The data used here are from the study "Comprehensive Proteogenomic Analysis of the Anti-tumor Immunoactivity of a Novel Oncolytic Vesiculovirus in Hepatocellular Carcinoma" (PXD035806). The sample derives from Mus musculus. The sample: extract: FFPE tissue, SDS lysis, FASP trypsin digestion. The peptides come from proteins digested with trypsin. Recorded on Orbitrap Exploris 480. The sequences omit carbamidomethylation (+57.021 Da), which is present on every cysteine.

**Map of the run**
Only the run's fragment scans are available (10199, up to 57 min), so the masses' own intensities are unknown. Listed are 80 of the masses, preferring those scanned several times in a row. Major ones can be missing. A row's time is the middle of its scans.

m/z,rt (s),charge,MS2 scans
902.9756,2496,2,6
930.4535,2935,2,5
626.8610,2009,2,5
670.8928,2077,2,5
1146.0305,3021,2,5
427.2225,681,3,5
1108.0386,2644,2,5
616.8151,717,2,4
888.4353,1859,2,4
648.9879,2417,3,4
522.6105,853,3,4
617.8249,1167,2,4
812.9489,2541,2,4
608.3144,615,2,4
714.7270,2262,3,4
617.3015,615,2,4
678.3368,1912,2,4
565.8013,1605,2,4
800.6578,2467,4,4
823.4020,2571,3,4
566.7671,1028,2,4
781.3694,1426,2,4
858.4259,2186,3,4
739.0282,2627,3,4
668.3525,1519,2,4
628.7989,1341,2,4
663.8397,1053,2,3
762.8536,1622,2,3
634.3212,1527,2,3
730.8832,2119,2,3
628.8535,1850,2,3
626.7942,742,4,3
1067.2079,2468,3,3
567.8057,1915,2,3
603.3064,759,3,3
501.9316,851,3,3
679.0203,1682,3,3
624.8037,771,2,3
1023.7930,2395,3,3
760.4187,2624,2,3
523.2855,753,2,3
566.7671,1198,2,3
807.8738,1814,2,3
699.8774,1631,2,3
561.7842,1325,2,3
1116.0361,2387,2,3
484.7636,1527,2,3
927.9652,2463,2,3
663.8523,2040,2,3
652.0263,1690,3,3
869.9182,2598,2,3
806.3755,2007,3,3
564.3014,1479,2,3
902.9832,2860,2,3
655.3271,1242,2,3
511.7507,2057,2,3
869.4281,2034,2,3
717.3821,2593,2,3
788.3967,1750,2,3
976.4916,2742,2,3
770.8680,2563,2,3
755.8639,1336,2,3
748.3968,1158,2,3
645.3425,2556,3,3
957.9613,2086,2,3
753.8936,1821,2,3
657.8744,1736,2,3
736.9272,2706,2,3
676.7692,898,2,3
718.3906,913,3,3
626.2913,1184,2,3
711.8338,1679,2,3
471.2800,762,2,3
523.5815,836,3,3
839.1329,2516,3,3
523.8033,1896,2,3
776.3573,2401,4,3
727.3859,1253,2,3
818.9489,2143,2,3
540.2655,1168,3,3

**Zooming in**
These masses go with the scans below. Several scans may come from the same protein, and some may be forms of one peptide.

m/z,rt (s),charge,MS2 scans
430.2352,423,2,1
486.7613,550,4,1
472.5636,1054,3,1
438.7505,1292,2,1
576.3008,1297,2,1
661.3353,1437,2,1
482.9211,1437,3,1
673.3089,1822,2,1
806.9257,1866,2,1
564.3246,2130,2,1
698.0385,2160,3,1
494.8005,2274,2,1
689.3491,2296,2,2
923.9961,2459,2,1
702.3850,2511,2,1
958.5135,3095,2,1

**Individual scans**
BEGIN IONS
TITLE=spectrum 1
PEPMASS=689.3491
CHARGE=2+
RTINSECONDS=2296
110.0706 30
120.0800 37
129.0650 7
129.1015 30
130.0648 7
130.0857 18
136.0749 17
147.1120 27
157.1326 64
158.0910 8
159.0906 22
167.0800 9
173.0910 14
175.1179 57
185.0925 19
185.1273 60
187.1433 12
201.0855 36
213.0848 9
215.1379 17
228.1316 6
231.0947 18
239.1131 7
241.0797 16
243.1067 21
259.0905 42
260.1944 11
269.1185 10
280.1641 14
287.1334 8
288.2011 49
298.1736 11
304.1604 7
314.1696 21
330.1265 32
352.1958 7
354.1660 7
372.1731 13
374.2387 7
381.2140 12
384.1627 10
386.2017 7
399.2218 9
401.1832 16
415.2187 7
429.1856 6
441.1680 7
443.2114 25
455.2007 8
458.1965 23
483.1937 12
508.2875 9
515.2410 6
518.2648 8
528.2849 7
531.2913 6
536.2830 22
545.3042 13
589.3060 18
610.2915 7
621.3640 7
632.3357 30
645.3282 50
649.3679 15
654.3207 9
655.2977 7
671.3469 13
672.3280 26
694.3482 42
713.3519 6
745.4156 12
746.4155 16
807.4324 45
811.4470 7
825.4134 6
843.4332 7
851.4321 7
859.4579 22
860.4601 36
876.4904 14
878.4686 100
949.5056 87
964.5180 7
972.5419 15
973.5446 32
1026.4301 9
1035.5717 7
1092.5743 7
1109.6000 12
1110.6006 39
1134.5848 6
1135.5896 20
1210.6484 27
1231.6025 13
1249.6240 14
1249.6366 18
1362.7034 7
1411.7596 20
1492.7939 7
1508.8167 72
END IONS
Top hit: AGNWAAIYQDIR
Assignment confidence: very strong, 99%
From: Tyrosine-protein phosphatase non-receptor type 1 (Ptpn1, P35821)
Fragment ions: 175.1179 y1 +R, 288.2011 y2 +I, 531.2913 y4 +QD, 694.3482 y5 +Y, 807.4324 y6 +I, 878.4686 y7 +A, 949.5056 y8 +A, 1135.5896 y9 +W, 1249.6366 y10 +N, 129.0650 b2 +AG, 243.1067 b3 +N, 429.1856 b4 +W, 158.0910 y1-NH3, 386.2017 y3-NH3, 860.4601 y7-H2O, 483.1937 b5-NH3, 136.0749 imm(Y), 159.0906 imm(W)
Looks chimeric with: LAEELPSLTHLNLSGNNLK (3+, m/z 688.38): 147.1120 y1, 185.1273 b2, 260.1944 y2, 314.1696 b3, 374.2387 y3, 443.2114 b4, 545.3042 y5, 632.3357 y6, 745.4156 y7, 859.4579 y8, 972.5419 y9, 1109.6000 y10, 1210.6484 y11

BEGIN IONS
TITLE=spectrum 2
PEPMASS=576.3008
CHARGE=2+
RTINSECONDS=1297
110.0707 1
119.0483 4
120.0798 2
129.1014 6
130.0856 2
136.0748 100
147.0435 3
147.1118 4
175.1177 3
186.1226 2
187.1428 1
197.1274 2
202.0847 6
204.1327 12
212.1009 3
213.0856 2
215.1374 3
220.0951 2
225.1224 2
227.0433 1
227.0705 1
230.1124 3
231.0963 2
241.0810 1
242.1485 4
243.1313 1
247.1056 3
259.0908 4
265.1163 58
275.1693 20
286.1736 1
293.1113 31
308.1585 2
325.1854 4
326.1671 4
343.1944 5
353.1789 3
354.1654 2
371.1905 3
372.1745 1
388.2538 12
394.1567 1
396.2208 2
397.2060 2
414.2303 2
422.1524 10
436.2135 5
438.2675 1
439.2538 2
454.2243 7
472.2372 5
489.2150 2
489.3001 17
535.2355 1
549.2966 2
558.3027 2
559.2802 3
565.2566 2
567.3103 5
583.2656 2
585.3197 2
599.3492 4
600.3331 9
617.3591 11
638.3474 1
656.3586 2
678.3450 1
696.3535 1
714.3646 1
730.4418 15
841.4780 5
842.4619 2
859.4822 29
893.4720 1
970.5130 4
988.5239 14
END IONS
Top hit: YEELQTLAGK
Assignment confidence: very strong, 99%
From: Keratin, type II cytoskeletal 8 (Krt8, P11679) (or a close relative)
Fragment ions: 147.1118 y1 +K, 204.1327 y2 +G, 275.1693 y3 +A, 388.2538 y4 +L, 489.3001 y5 +T, 617.3591 y6 +Q, 730.4418 y7 +L, 859.4822 y8 +E, 988.5239 y9 +E, 293.1113 b2 +YE, 422.1524 b3 +E, 535.2355 b4 +L, 129.1014 y1-H2O, 130.0856 y1-NH3, 186.1226 y2-H2O, 599.3492 y6-H2O, 600.3331 y6-NH3, 841.4780 y8-H2O, 842.4619 y8-NH3, 970.5130 y9-H2O, 265.1163 a2, 394.1567 a3, 187.1428 TL-CO internal, 197.1274 TL-H2O internal, 212.1009 QT-H2O internal, 215.1374 TL internal, 225.1224 EL-H2O internal, 230.1124 QT internal, 231.0963 EE-CO internal, 241.0810 EE-H2O internal, 242.1485 LQ internal, 243.1313 EL internal, 259.0908 EE internal, 286.1736 TLA internal, 325.1854 LQT-H2O internal, 343.1944 LQT internal, 353.1789 ELQ-H2O internal, 354.1654 EEL-H2O internal, 371.1905 ELQ internal, 372.1745 EEL internal, 414.2303 QTLA internal, 472.2372 ELQT internal, 136.0748 imm(Y)

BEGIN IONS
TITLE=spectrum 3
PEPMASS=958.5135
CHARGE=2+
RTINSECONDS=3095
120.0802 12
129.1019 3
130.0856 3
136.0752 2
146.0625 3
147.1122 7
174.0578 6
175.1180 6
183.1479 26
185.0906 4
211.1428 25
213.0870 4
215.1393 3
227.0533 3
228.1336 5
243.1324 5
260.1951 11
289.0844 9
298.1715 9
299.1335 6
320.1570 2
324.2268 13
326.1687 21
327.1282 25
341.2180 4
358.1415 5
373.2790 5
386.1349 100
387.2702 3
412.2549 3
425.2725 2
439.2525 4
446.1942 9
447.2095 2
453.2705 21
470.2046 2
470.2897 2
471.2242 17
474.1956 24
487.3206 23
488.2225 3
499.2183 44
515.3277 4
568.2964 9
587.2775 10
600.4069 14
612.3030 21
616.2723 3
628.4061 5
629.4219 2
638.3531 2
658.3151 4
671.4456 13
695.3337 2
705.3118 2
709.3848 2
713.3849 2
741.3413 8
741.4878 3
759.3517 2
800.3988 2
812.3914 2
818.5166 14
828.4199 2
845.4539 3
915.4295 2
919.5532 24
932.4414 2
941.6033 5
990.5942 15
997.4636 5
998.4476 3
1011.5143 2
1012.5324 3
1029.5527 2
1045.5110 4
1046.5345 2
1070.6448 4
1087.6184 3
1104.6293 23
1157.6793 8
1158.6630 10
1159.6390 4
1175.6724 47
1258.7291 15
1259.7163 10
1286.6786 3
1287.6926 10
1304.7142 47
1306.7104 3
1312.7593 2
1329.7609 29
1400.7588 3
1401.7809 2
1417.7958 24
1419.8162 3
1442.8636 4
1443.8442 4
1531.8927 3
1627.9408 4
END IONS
Top hit: (ac)-MDPLLEANATFALNLLK
Assignment confidence: very strong, 99%
From: NK13 (Serpinb6b, O08804)
Fragment ions: 147.1122 y1 +K, 260.1951 y2 +L, 373.2790 y3 +L, 487.3206 y4 +N, 600.4069 y5 +L, 671.4456 y6 +A, 818.5166 y7 +F, 919.5532 y8 +T, 990.5942 y9 +A, 1104.6293 y10 +N, 1175.6724 y11 +A, 1304.7142 y12 +E, 1417.7958 y13 +L, 1627.9408 y15 +PL, 174.0578 b1 +(ac)-M, 289.0844 b2 +D, 386.1349 b3 +P, 499.2183 b4 +L, 612.3030 b5 +L, 741.3413 b6 +E, 812.3914 b7 +A, 997.4636 b9 +NA, 129.1019 y1-H2O, 130.0856 y1-NH3, 470.2897 y4-NH3, 1087.6184 y10-NH3, 1157.6793 y11-H2O, 1158.6630 y11-NH3, 1287.6926 y12-NH3, 1400.7588 y13-NH3, 146.0625 a1, 358.1415 a3, 471.2242 a4, 183.1479 PL-CO internal, 185.0906 DP-CO internal, 211.1428 PL internal, 213.0870 DP internal, 215.1393 LE-CO internal, 228.1336 LN internal, 243.1324 LE internal, 320.1570 ATF internal, 324.2268 PLL internal, 326.1687 DPL internal, 341.2180 LNL internal, 412.2549 ALNL internal, 439.2525 DPLL internal, 453.2705 PLLE internal, 120.0802 imm(F)

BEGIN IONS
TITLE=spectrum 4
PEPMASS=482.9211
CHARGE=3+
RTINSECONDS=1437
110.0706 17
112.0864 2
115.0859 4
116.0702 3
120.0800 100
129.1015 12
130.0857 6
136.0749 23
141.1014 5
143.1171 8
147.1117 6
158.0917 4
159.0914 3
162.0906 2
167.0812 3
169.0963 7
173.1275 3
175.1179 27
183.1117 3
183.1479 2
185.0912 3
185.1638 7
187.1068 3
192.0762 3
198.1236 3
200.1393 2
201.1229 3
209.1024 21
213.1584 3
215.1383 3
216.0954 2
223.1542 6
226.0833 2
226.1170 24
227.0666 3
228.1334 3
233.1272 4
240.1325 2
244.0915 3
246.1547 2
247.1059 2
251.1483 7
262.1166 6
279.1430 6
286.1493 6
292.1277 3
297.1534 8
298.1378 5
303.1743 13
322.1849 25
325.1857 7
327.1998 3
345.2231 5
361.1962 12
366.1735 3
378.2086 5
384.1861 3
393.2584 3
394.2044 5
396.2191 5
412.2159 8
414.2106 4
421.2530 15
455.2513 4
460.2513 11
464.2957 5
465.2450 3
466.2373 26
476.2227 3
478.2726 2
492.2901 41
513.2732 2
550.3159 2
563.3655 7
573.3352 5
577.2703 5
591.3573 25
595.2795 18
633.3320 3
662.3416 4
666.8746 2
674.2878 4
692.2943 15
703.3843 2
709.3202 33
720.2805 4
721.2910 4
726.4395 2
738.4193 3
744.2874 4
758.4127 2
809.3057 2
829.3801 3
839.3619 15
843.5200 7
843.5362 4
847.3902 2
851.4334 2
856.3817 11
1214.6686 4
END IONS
Top hit: AHLVAVFNEYQR
Assignment confidence: very strong, 99%
From: Annexin A11 (Anxa11, P97384)
Fragment ions: 175.1179 y1 +R, 303.1743 y2 +Q, 466.2373 y3 +Y, 595.2795 y4 +E, 709.3202 y5 +N, 856.3817 y6 +F, 209.1024 b2 +AH, 322.1849 b3 +L, 421.2530 b4 +V, 492.2901 b5 +A, 591.3573 b6 +V, 738.4193 b7 +F, 158.0917 y1-NH3, 286.1493 y2-NH3, 577.2703 y4-H2O, 692.2943 y5-NH3, 839.3619 y6-NH3, 393.2584 a4, 464.2957 a5, 563.3655 a6, 185.1638 LV-CO internal, 213.1584 LV internal, 216.0954 NE-CO internal, 223.1542 HL-CO internal, 244.0915 NE internal, 251.1483 HL internal, 262.1166 FN internal, 292.1277 YQ internal, 110.0706 imm(H), 112.0864 imm(R-NH3), 120.0800 imm(F), 136.0749 imm(Y)

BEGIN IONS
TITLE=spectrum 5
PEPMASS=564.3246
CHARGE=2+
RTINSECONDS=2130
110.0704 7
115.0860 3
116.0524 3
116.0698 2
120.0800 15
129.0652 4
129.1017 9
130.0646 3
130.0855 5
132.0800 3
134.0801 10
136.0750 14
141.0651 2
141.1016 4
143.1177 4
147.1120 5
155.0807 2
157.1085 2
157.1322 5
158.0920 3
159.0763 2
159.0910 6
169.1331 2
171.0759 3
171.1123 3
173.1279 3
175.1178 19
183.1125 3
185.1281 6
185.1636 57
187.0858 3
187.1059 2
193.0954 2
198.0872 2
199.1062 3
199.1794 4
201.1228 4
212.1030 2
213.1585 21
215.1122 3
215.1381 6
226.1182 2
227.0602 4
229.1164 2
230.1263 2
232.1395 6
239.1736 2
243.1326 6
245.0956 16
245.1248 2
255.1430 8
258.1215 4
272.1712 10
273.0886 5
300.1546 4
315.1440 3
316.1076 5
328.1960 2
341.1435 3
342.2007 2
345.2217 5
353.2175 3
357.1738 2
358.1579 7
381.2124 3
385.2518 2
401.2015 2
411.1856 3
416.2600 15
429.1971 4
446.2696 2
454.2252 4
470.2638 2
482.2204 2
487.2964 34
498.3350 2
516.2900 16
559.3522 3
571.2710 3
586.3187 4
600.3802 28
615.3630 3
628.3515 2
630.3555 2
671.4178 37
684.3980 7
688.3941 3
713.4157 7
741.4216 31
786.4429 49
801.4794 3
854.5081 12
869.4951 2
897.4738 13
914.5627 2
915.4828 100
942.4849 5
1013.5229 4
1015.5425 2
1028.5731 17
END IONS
Top hit: VLEDALAAIGR
Assignment confidence: very strong, 99%
From: Death domain-containing membrane protein NRADD (Nradd, Q8CJ26)
Fragment ions: 175.1178 y1 +R, 232.1395 y2 +G, 345.2217 y3 +I, 416.2600 y4 +A, 487.2964 y5 +A, 600.3802 y6 +L, 671.4178 y7 +A, 786.4429 y8 +D, 915.4828 y9 +E, 1028.5731 y10 +L, 213.1585 b2 +VL, 342.2007 b3 +E, 157.1085 y1-H2O, 158.0920 y1-NH3, 215.1122 y2-NH3, 328.1960 y3-NH3, 897.4738 y9-H2O, 185.1636 a2, 143.1177 IG-CO internal, 157.1322 AL-CO internal, 171.1123 IG internal, 185.1281 AL internal, 215.1381 LE-CO internal, 243.1326 LE internal, 300.1546 DAL internal, 358.1579 LED internal, 429.1971 LEDA internal

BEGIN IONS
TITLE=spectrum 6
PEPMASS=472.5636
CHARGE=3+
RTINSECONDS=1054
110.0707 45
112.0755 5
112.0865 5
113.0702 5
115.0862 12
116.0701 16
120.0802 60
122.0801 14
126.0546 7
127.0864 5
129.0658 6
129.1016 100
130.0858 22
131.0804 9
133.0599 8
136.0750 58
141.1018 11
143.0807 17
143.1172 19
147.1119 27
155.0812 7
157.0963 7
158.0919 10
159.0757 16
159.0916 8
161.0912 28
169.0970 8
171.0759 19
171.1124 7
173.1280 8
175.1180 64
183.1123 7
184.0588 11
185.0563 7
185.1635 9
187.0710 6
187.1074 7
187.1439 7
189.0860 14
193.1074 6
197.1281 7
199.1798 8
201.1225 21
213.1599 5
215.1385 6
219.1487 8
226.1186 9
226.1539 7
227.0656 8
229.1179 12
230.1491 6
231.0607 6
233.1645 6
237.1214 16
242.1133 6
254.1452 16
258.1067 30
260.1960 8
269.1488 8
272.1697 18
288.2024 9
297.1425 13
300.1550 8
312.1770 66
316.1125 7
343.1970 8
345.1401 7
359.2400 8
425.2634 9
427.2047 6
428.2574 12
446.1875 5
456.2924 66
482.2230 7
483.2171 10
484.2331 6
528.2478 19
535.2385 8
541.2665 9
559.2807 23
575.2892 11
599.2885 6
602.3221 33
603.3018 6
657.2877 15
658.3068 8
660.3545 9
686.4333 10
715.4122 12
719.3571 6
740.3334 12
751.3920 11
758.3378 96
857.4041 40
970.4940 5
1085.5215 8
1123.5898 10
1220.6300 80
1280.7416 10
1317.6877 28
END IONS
Top hit: TSAADLVTETDHR
Assignment confidence: very strong, 99%
From: Inositol monophosphatase 2 (Impa2, Q91UZ5)
Fragment ions: 175.1180 y1 +R, 312.1770 y2 +H, 427.2047 y3 +D, 528.2478 y4 +T, 657.2877 y5 +E, 758.3378 y6 +T, 857.4041 y7 +V, 970.4940 y8 +L, 1085.5215 y9 +D, 189.0860 b2 +TS, 446.1875 b5 +AAD, 559.2807 b6 +L, 158.0919 y1-NH3, 740.3334 y6-H2O, 171.0759 b2-H2O, 242.1133 b3-H2O, 541.2665 b6-H2O, 161.0912 a2, 258.1067 AAD internal, 300.1550 ADL internal, 345.1401 SAAD internal, 110.0707 imm(H), 112.0865 imm(R-NH3)

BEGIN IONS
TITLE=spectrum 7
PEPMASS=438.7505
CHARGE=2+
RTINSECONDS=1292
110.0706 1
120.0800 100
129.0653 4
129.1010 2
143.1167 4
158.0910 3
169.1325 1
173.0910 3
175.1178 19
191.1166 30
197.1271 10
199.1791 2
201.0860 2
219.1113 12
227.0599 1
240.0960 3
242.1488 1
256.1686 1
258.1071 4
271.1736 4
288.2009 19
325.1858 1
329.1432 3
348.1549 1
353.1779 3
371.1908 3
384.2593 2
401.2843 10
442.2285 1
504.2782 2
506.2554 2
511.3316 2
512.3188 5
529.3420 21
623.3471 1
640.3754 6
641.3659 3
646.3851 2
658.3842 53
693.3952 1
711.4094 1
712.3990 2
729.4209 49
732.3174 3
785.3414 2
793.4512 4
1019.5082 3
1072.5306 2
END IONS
Top hit: FAEQLIR
Assignment confidence: very strong, 99%
From: Deoxynucleoside triphosphate triphosphohydrolase SAMHD1 (Samhd1, Q60710)
Fragment ions: 175.1178 y1 +R, 288.2009 y2 +I, 401.2843 y3 +L, 529.3420 y4 +Q, 658.3842 y5 +E, 729.4209 y6 +A, 219.1113 b2 +FA, 348.1549 b3 +E, 158.0910 y1-NH3, 271.1736 y2-NH3, 384.2593 y3-NH3, 511.3316 y4-H2O, 512.3188 y4-NH3, 640.3754 y5-H2O, 711.4094 y6-H2O, 712.3990 y6-NH3, 191.1166 a2, 173.0910 AE-CO internal, 201.0860 AE internal, 240.0960 EQ-H2O internal, 242.1488 QL internal, 258.1071 EQ internal, 329.1432 AEQ internal, 353.1779 EQL-H2O internal, 371.1908 EQL internal, 442.2285 AEQL internal, 120.0800 imm(F)

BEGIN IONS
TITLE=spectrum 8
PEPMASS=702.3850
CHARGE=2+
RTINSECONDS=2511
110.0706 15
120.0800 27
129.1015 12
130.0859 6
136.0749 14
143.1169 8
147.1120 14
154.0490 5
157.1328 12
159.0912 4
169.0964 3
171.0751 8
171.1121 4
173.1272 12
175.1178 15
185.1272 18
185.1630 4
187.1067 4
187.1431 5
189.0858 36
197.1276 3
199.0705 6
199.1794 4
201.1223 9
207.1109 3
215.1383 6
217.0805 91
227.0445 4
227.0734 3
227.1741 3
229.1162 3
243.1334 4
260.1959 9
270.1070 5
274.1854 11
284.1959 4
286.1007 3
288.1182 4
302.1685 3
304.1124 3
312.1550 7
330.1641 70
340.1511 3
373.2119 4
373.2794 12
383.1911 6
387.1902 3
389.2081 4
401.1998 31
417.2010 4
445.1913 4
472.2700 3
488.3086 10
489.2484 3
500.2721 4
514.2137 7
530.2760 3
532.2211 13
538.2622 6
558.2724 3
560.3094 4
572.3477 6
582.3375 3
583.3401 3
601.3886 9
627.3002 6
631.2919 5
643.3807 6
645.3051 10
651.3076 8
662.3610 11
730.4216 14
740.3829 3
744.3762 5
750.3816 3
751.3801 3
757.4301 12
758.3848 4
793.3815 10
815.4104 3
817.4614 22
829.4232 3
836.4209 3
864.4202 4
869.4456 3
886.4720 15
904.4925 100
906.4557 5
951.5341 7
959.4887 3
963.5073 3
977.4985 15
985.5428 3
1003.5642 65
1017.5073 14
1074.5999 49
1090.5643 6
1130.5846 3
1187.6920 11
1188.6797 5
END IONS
Top hit: SELAVSSELDLLK
Assignment confidence: very strong, 99%
From: Galectin-3-binding protein (Lgals3bp, Q07797)
Fragment ions: 147.1120 y1 +K, 260.1959 y2 +L, 373.2794 y3 +L, 488.3086 y4 +D, 601.3886 y5 +L, 817.4614 y7 +SE, 904.4925 y8 +S, 1003.5642 y9 +V, 1074.5999 y10 +A, 1187.6920 y11 +L, 217.0805 b2 +SE, 330.1641 b3 +L, 401.1998 b4 +A, 500.2721 b5 +V, 129.1015 y1-H2O, 130.0859 y1-NH3, 985.5428 y9-H2O, 199.0705 b2-H2O, 312.1550 b3-H2O, 383.1911 b4-H2O, 189.0858 a2, 302.1685 a3, 143.1169 AV-CO internal, 157.1328 LA-CO internal, 169.0964 VS-H2O internal, 171.1121 AV internal, 185.1272 LA internal, 187.1067 VS internal, 199.1794 LL-CO internal, 201.1223 LD-CO internal, 215.1383 EL-CO internal, 227.1741 LL internal, 229.1162 LD internal, 243.1334 EL internal, 284.1959 LAV internal, 286.1007 SSE-H2O internal, 304.1124 SSE internal, 445.1913 SELD internal

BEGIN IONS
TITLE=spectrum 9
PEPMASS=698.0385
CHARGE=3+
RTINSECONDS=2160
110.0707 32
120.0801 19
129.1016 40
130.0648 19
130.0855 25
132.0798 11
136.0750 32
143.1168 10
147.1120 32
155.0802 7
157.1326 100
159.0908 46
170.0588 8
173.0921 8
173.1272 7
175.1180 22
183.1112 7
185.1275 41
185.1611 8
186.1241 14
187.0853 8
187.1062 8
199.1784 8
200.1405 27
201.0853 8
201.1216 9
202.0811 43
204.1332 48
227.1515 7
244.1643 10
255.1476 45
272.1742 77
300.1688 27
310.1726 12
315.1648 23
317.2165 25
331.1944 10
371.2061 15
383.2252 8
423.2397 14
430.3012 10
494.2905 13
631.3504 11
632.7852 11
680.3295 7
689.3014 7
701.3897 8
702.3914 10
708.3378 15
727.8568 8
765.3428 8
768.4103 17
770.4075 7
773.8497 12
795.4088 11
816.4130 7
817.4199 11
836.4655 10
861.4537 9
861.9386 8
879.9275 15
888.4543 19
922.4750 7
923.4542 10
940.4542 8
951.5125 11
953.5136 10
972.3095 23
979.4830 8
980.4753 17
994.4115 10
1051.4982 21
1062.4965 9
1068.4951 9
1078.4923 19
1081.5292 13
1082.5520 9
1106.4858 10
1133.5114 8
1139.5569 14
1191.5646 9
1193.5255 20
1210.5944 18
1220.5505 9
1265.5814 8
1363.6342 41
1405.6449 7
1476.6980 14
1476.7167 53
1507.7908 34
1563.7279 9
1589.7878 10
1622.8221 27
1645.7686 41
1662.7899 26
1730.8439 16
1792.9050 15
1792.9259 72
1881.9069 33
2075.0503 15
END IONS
Top hit: WLAVDHENVRPDMVLLGK
Assignment confidence: very strong, 99%
From: Ornithine aminotransferase, mitochondrial (Oat, P29758)
Fragment ions: 147.1120 y1 +K, 204.1332 y2 +G, 317.2165 y3 +L, 430.3012 y4 +L, 1507.7908 y13, 1622.8221 y14 +D, 861.4537 y15++ +V, 1792.9259 y16 +A, 953.5136 y17++ +L, 300.1688 b2 +WL, 371.2061 b3 +A, 1563.7279 b13, 1662.7899 b14 +V, 129.1016 y1-H2O, 130.0855 y1-NH3, 186.1241 y2-H2O, 187.1062 y2-NH3, 708.3378 b12-NH3++, 773.8497 b13-NH3++, 1645.7686 b14-NH3, 879.9275 b15-NH3++, 272.1742 a2, 110.0707 imm(H), 159.0908 imm(W)

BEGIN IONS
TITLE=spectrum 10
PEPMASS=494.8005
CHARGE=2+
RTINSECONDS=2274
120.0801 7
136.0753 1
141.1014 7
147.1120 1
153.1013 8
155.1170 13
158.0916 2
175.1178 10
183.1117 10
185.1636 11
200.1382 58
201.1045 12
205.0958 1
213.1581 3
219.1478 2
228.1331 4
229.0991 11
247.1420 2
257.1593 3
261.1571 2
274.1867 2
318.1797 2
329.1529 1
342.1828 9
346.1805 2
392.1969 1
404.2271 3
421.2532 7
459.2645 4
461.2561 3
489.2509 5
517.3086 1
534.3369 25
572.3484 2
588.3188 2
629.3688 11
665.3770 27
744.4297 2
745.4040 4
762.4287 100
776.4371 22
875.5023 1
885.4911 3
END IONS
Top hit: LVFGLLNGR
Assignment confidence: very strong, 99%
From: Purine nucleoside phosphorylase (Pnp, P23492)
Fragment ions: 175.1178 y1 +R, 346.1805 y3 +NG, 459.2645 y4 +L, 572.3484 y5 +L, 629.3688 y6 +G, 776.4371 y7 +F, 875.5023 y8 +V, 213.1581 b2 +LV, 158.0916 y1-NH3, 329.1529 y3-NH3, 185.1636 a2, 120.0801 imm(F)

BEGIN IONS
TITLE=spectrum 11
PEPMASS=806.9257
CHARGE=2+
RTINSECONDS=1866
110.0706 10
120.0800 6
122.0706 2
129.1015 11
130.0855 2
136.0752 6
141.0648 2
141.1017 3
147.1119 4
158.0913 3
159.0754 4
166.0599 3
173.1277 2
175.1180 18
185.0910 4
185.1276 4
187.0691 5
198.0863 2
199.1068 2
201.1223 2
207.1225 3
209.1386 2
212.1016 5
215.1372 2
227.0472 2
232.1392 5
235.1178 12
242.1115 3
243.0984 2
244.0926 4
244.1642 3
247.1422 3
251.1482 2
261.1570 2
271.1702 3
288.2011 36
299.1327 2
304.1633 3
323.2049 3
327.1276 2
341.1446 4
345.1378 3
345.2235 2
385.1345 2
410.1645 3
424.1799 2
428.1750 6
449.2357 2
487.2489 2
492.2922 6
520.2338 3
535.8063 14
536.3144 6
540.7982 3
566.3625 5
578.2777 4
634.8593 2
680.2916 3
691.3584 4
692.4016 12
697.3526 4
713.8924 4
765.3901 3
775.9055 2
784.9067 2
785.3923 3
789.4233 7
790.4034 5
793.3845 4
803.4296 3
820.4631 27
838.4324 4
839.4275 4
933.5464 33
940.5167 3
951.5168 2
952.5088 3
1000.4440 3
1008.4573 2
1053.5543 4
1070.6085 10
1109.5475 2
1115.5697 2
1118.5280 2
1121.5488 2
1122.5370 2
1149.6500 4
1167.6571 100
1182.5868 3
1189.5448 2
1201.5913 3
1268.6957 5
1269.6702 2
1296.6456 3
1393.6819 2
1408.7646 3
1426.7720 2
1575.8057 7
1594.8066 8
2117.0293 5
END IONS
Top hit: GEGTTPHLQSIFLGR
Assignment confidence: very strong, 99%
From: ADP-ribosyl cyclase/cyclic ADP-ribose hydrolase 2 (Bst1, Q64277)
Fragment ions: 175.1180 y1 +R, 232.1392 y2 +G, 345.2235 y3 +L, 492.2922 y4 +F, 692.4016 y6 +SI, 820.4631 y7 +Q, 933.5464 y8 +L, 1070.6085 y9 +H, 535.8063 y9++, 1167.6571 y10 +P, 1268.6957 y11 +T, 634.8593 y11++, 1426.7720 y13 +GT, 713.8924 y13++, 187.0691 b2 +GE, 244.0926 b3 +G, 345.1378 b4 +T, 680.2916 b7 +TPH, 793.3845 b8 +L, 1008.4573 b10 +QS, 1121.5488 b11 +I, 691.3584 b13++ +FL, 158.0913 y1-NH3, 803.4296 y7-NH3, 1149.6500 y10-H2O, 1408.7646 y13-H2O, 327.1276 b4-H2O, 428.1750 b5-H2O, 159.0754 a2, 765.3901 a8, 173.1277 SI-CO internal, 199.1068 TP internal, 201.1223 SI internal, 207.1225 PH-CO internal, 235.1178 PH internal, 251.1482 HL internal, 261.1570 IF internal, 110.0706 imm(H), 120.0800 imm(F)

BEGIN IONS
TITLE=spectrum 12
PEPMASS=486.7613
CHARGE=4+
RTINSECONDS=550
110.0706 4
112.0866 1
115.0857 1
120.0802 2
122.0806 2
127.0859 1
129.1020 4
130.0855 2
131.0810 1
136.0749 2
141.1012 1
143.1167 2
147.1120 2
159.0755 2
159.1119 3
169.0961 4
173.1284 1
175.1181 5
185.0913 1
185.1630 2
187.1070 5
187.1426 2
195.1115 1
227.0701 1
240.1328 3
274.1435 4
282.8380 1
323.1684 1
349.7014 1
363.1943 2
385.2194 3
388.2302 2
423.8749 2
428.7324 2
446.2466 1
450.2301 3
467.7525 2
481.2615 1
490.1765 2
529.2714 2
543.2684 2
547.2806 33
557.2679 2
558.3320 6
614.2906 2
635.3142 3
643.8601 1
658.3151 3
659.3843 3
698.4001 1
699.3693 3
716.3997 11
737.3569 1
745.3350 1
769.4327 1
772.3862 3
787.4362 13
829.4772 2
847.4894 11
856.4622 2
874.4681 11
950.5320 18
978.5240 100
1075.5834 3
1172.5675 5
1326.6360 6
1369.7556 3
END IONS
Top hit: RPAPARPTMPPPQPSSTR
Assignment confidence: strong, 90%
From: SH3 domain-binding protein 1 (Sh3bp1, P55194)
Fragment ions: 175.1181 y1 +R, 363.1943 y3 +ST, 450.2301 y4 +S, 547.2806 y5 +P, 274.1435 y5++, 772.3862 y7 +PQ, 847.4894 b8, 978.5240 b9 +M, 1075.5834 b10 +P, 699.3693 b13++ +PPQ, 529.2714 y5-H2O, 658.3151 y6-NH3, 829.4772 b8-H2O, 481.2615 b9-NH3++, 950.5320 a9, 141.1012 PA-CO internal, 169.0961 PA internal, 185.0913 PS internal, 195.1115 PP internal, 240.1328 APA internal, 323.1684 PPQ internal, 112.0866 imm(R-NH3)
Looks chimeric with: VSAGTAVVNR (2+, m/z 487.27): 187.1070 b2, 388.2302 y3, 558.3320 y5, 659.3843 y6, 716.3997 y7, 787.4362 y8, 874.4681 y9

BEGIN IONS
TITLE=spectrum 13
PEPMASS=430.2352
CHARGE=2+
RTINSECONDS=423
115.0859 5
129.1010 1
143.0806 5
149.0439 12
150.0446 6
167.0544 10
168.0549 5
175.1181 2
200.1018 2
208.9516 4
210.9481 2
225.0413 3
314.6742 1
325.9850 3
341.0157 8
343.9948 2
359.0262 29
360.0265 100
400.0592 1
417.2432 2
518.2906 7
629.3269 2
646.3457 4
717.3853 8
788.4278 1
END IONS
Top hit: AAAQTLER
Assignment confidence: very strong, 99%
From: Purine nucleoside phosphorylase (Pnp, P23492)
Fragment ions: 175.1181 y1 +R, 417.2432 y3 +LE, 518.2906 y4 +T, 646.3457 y5 +Q, 717.3853 y6 +A, 788.4278 y7 +A, 143.0806 b2 +AA, 629.3269 y5-NH3, 314.6742 y5-H2O++, 115.0859 a2

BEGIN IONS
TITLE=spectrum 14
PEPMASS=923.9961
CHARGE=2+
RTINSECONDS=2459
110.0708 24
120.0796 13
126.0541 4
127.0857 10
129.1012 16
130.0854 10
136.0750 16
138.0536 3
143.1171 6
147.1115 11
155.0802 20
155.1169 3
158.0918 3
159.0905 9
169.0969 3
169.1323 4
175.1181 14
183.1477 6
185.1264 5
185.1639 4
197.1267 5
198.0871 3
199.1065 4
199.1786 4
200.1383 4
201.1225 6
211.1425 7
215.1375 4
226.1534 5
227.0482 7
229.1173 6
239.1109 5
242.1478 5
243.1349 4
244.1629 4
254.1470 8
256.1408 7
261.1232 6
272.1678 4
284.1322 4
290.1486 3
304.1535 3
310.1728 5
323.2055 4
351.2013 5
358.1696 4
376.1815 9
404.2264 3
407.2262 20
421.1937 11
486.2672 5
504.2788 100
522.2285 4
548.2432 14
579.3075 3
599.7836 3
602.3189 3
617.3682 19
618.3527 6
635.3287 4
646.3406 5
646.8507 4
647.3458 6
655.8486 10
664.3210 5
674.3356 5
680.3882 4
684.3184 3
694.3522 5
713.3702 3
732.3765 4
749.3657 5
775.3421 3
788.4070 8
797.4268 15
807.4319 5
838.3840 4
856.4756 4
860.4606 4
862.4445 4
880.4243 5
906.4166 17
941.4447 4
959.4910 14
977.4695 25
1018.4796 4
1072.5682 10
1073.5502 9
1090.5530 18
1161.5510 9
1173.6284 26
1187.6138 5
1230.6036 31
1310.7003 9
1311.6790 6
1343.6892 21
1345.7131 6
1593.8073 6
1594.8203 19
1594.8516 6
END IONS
Top hit: GPVPWHTINLDLPPYK
Assignment confidence: very strong, 99%
From: Acid ceramidase (Asah1, Q9WV54)
Fragment ions: 147.1115 y1 +K, 310.1728 y2 +Y, 407.2262 y3 +P, 504.2788 y4 +P, 617.3682 y5 +L, 732.3765 y6 +D, 1173.6284 y10, 1310.7003 y11 +H, 655.8486 y11++, 1593.8073 y13 +PW, 797.4268 y13++, 155.0802 b2 +GP, 254.1470 b3 +V, 351.2013 b4 +P, 674.3356 b6 +WH, 1230.6036 b11, 1343.6892 b12 +L, 129.1012 y1-H2O, 130.0854 y1-NH3, 486.2672 y4-H2O, 646.8507 y11-H2O++, 647.3458 y11-NH3++, 788.4070 y13-H2O++, 127.0857 a2, 226.1534 a3, 323.2055 a4, 646.3406 a6, 169.1323 PV-CO internal, 183.1477 LP-CO internal, 197.1267 PV internal, 201.1225 LD-CO internal, 211.1425 LP internal, 215.1375 TI internal, 229.1173 LD internal, 239.1109 HT internal, 261.1232 PY internal, 421.1937 PWH internal, 635.3287 PWHTI internal, 749.3657 PWHTIN internal, 110.0708 imm(H), 136.0750 imm(Y), 159.0905 imm(W)

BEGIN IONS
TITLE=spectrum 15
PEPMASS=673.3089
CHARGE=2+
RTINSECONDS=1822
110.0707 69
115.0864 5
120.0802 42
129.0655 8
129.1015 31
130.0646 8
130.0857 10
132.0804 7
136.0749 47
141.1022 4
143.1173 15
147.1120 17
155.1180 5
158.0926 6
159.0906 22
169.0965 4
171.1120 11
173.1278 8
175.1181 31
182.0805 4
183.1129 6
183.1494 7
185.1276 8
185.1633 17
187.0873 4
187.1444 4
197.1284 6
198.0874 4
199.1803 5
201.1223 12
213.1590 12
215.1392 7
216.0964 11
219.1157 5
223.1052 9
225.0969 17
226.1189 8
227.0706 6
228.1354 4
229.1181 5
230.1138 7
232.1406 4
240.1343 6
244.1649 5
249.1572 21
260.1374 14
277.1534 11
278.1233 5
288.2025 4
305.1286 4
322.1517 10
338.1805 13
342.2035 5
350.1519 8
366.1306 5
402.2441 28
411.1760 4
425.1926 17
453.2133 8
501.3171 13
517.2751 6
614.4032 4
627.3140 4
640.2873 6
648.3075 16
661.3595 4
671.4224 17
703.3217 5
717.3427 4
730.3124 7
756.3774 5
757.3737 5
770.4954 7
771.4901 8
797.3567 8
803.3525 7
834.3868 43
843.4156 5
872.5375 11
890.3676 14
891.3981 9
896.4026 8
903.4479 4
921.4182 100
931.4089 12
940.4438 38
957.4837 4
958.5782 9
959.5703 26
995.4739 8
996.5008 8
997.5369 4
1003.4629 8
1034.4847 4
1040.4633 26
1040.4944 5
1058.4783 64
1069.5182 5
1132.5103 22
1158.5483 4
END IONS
Top hit: TWHSWMDNIR
Assignment confidence: very strong, 99%
From: Valine--tRNA ligase (Vars1, Q9Z1Q9)
Fragment ions: 175.1181 y1 +R, 288.2025 y2 +I, 402.2441 y3 +N, 517.2751 y4 +D, 648.3075 y5 +M, 834.3868 y6 +W, 921.4182 y7 +S, 1058.4783 y8 +H, 425.1926 b3 +TWH, 158.0926 y1-NH3, 1040.4633 y8-H2O, 260.1374 a2, 411.1760 WHS internal, 110.0707 imm(H), 159.0906 imm(W)

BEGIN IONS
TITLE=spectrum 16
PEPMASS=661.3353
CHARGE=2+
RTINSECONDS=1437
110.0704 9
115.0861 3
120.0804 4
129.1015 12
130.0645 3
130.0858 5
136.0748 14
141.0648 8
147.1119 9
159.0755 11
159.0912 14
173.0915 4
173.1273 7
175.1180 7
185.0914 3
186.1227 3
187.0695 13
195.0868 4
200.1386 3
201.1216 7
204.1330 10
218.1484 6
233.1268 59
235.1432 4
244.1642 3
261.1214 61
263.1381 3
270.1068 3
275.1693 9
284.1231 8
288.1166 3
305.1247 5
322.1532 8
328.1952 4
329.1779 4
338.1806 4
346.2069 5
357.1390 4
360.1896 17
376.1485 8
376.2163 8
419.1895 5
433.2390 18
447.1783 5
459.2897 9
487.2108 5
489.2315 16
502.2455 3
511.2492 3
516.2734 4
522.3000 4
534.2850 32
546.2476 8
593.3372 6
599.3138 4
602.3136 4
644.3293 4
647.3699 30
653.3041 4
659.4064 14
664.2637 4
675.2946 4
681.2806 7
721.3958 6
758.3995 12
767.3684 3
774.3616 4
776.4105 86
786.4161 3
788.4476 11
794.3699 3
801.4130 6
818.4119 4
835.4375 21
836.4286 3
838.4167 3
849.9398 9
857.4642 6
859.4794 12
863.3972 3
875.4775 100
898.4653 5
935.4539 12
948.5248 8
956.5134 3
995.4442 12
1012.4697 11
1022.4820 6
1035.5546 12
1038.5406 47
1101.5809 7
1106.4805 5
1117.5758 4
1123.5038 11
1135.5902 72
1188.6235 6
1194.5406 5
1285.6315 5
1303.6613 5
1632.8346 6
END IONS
Top hit: ADPYVEITGTAGK
Assignment confidence: very strong, 99%
From: Deoxynucleoside triphosphate triphosphohydrolase SAMHD1 (Samhd1, Q60710)
Fragment ions: 147.1119 y1 +K, 204.1330 y2 +G, 275.1693 y3 +A, 376.2163 y4 +T, 433.2390 y5 +G, 534.2850 y6 +T, 647.3699 y7 +I, 776.4105 y8 +E, 875.4775 y9 +V, 1038.5406 y10 +Y, 1135.5902 y11 +P, 187.0695 b2 +AD, 284.1231 b3 +P, 546.2476 b5 +YV, 675.2946 b6 +E, 129.1015 y1-H2O, 130.0858 y1-NH3, 186.1227 y2-H2O, 516.2734 y6-H2O, 758.3995 y8-H2O, 857.4642 y9-H2O, 1117.5758 y11-H2O, 159.0755 a2, 173.0915 TA internal, 233.1268 PY-CO internal, 235.1432 YV-CO internal, 261.1214 PY internal, 263.1381 YV internal, 360.1896 PYV internal, 376.1485 DPY internal, 489.2315 PYVE internal, 602.3136 PYVEI internal, 136.0748 imm(Y)

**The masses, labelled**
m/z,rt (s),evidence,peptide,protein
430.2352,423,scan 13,AAAQTLER,Pnp
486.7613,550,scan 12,RPAPARPTMPPPQPSSTR,Sh3bp1
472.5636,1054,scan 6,TSAADLVTETDHR,Impa2
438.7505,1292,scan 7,FAEQLIR,Samhd1
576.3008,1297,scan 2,YEELQTLAGK,Krt8 (or a close relative)
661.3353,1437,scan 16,ADPYVEITGTAGK,Samhd1
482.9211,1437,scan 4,AHLVAVFNEYQR,Anxa11
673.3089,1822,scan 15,TWHSWMDNIR,Vars1
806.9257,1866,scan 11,GEGTTPHLQSIFLGR,Bst1
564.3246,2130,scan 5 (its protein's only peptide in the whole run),VLEDALAAIGR,Nradd (rests on one peptide)
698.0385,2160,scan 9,WLAVDHENVRPDMVLLGK,Oat
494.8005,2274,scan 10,LVFGLLNGR,Pnp
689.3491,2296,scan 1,AGNWAAIYQDIR,Ptpn1
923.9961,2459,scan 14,GPVPWHTINLDLPPYK,Asah1
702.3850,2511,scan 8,SELAVSSELDLLK,Lgals3bp
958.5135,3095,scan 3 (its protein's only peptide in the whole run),(ac)-MDPLLEANATFALNLLK,Serpinb6b (rests on one peptide)

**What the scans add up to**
- Scans 7 and 16: 2 peptides of Deoxynucleoside triphosphate triphosphohydrolase SAMHD1 (Samhd1, Q60710). These scans cover residues 436-448 and 587-593 of its 658 residues.
- Scans 10 and 13: 2 peptides of Purine nucleoside phosphorylase (Pnp, P23492). These scans cover residues 68-76 and 266-273 of its 289 residues.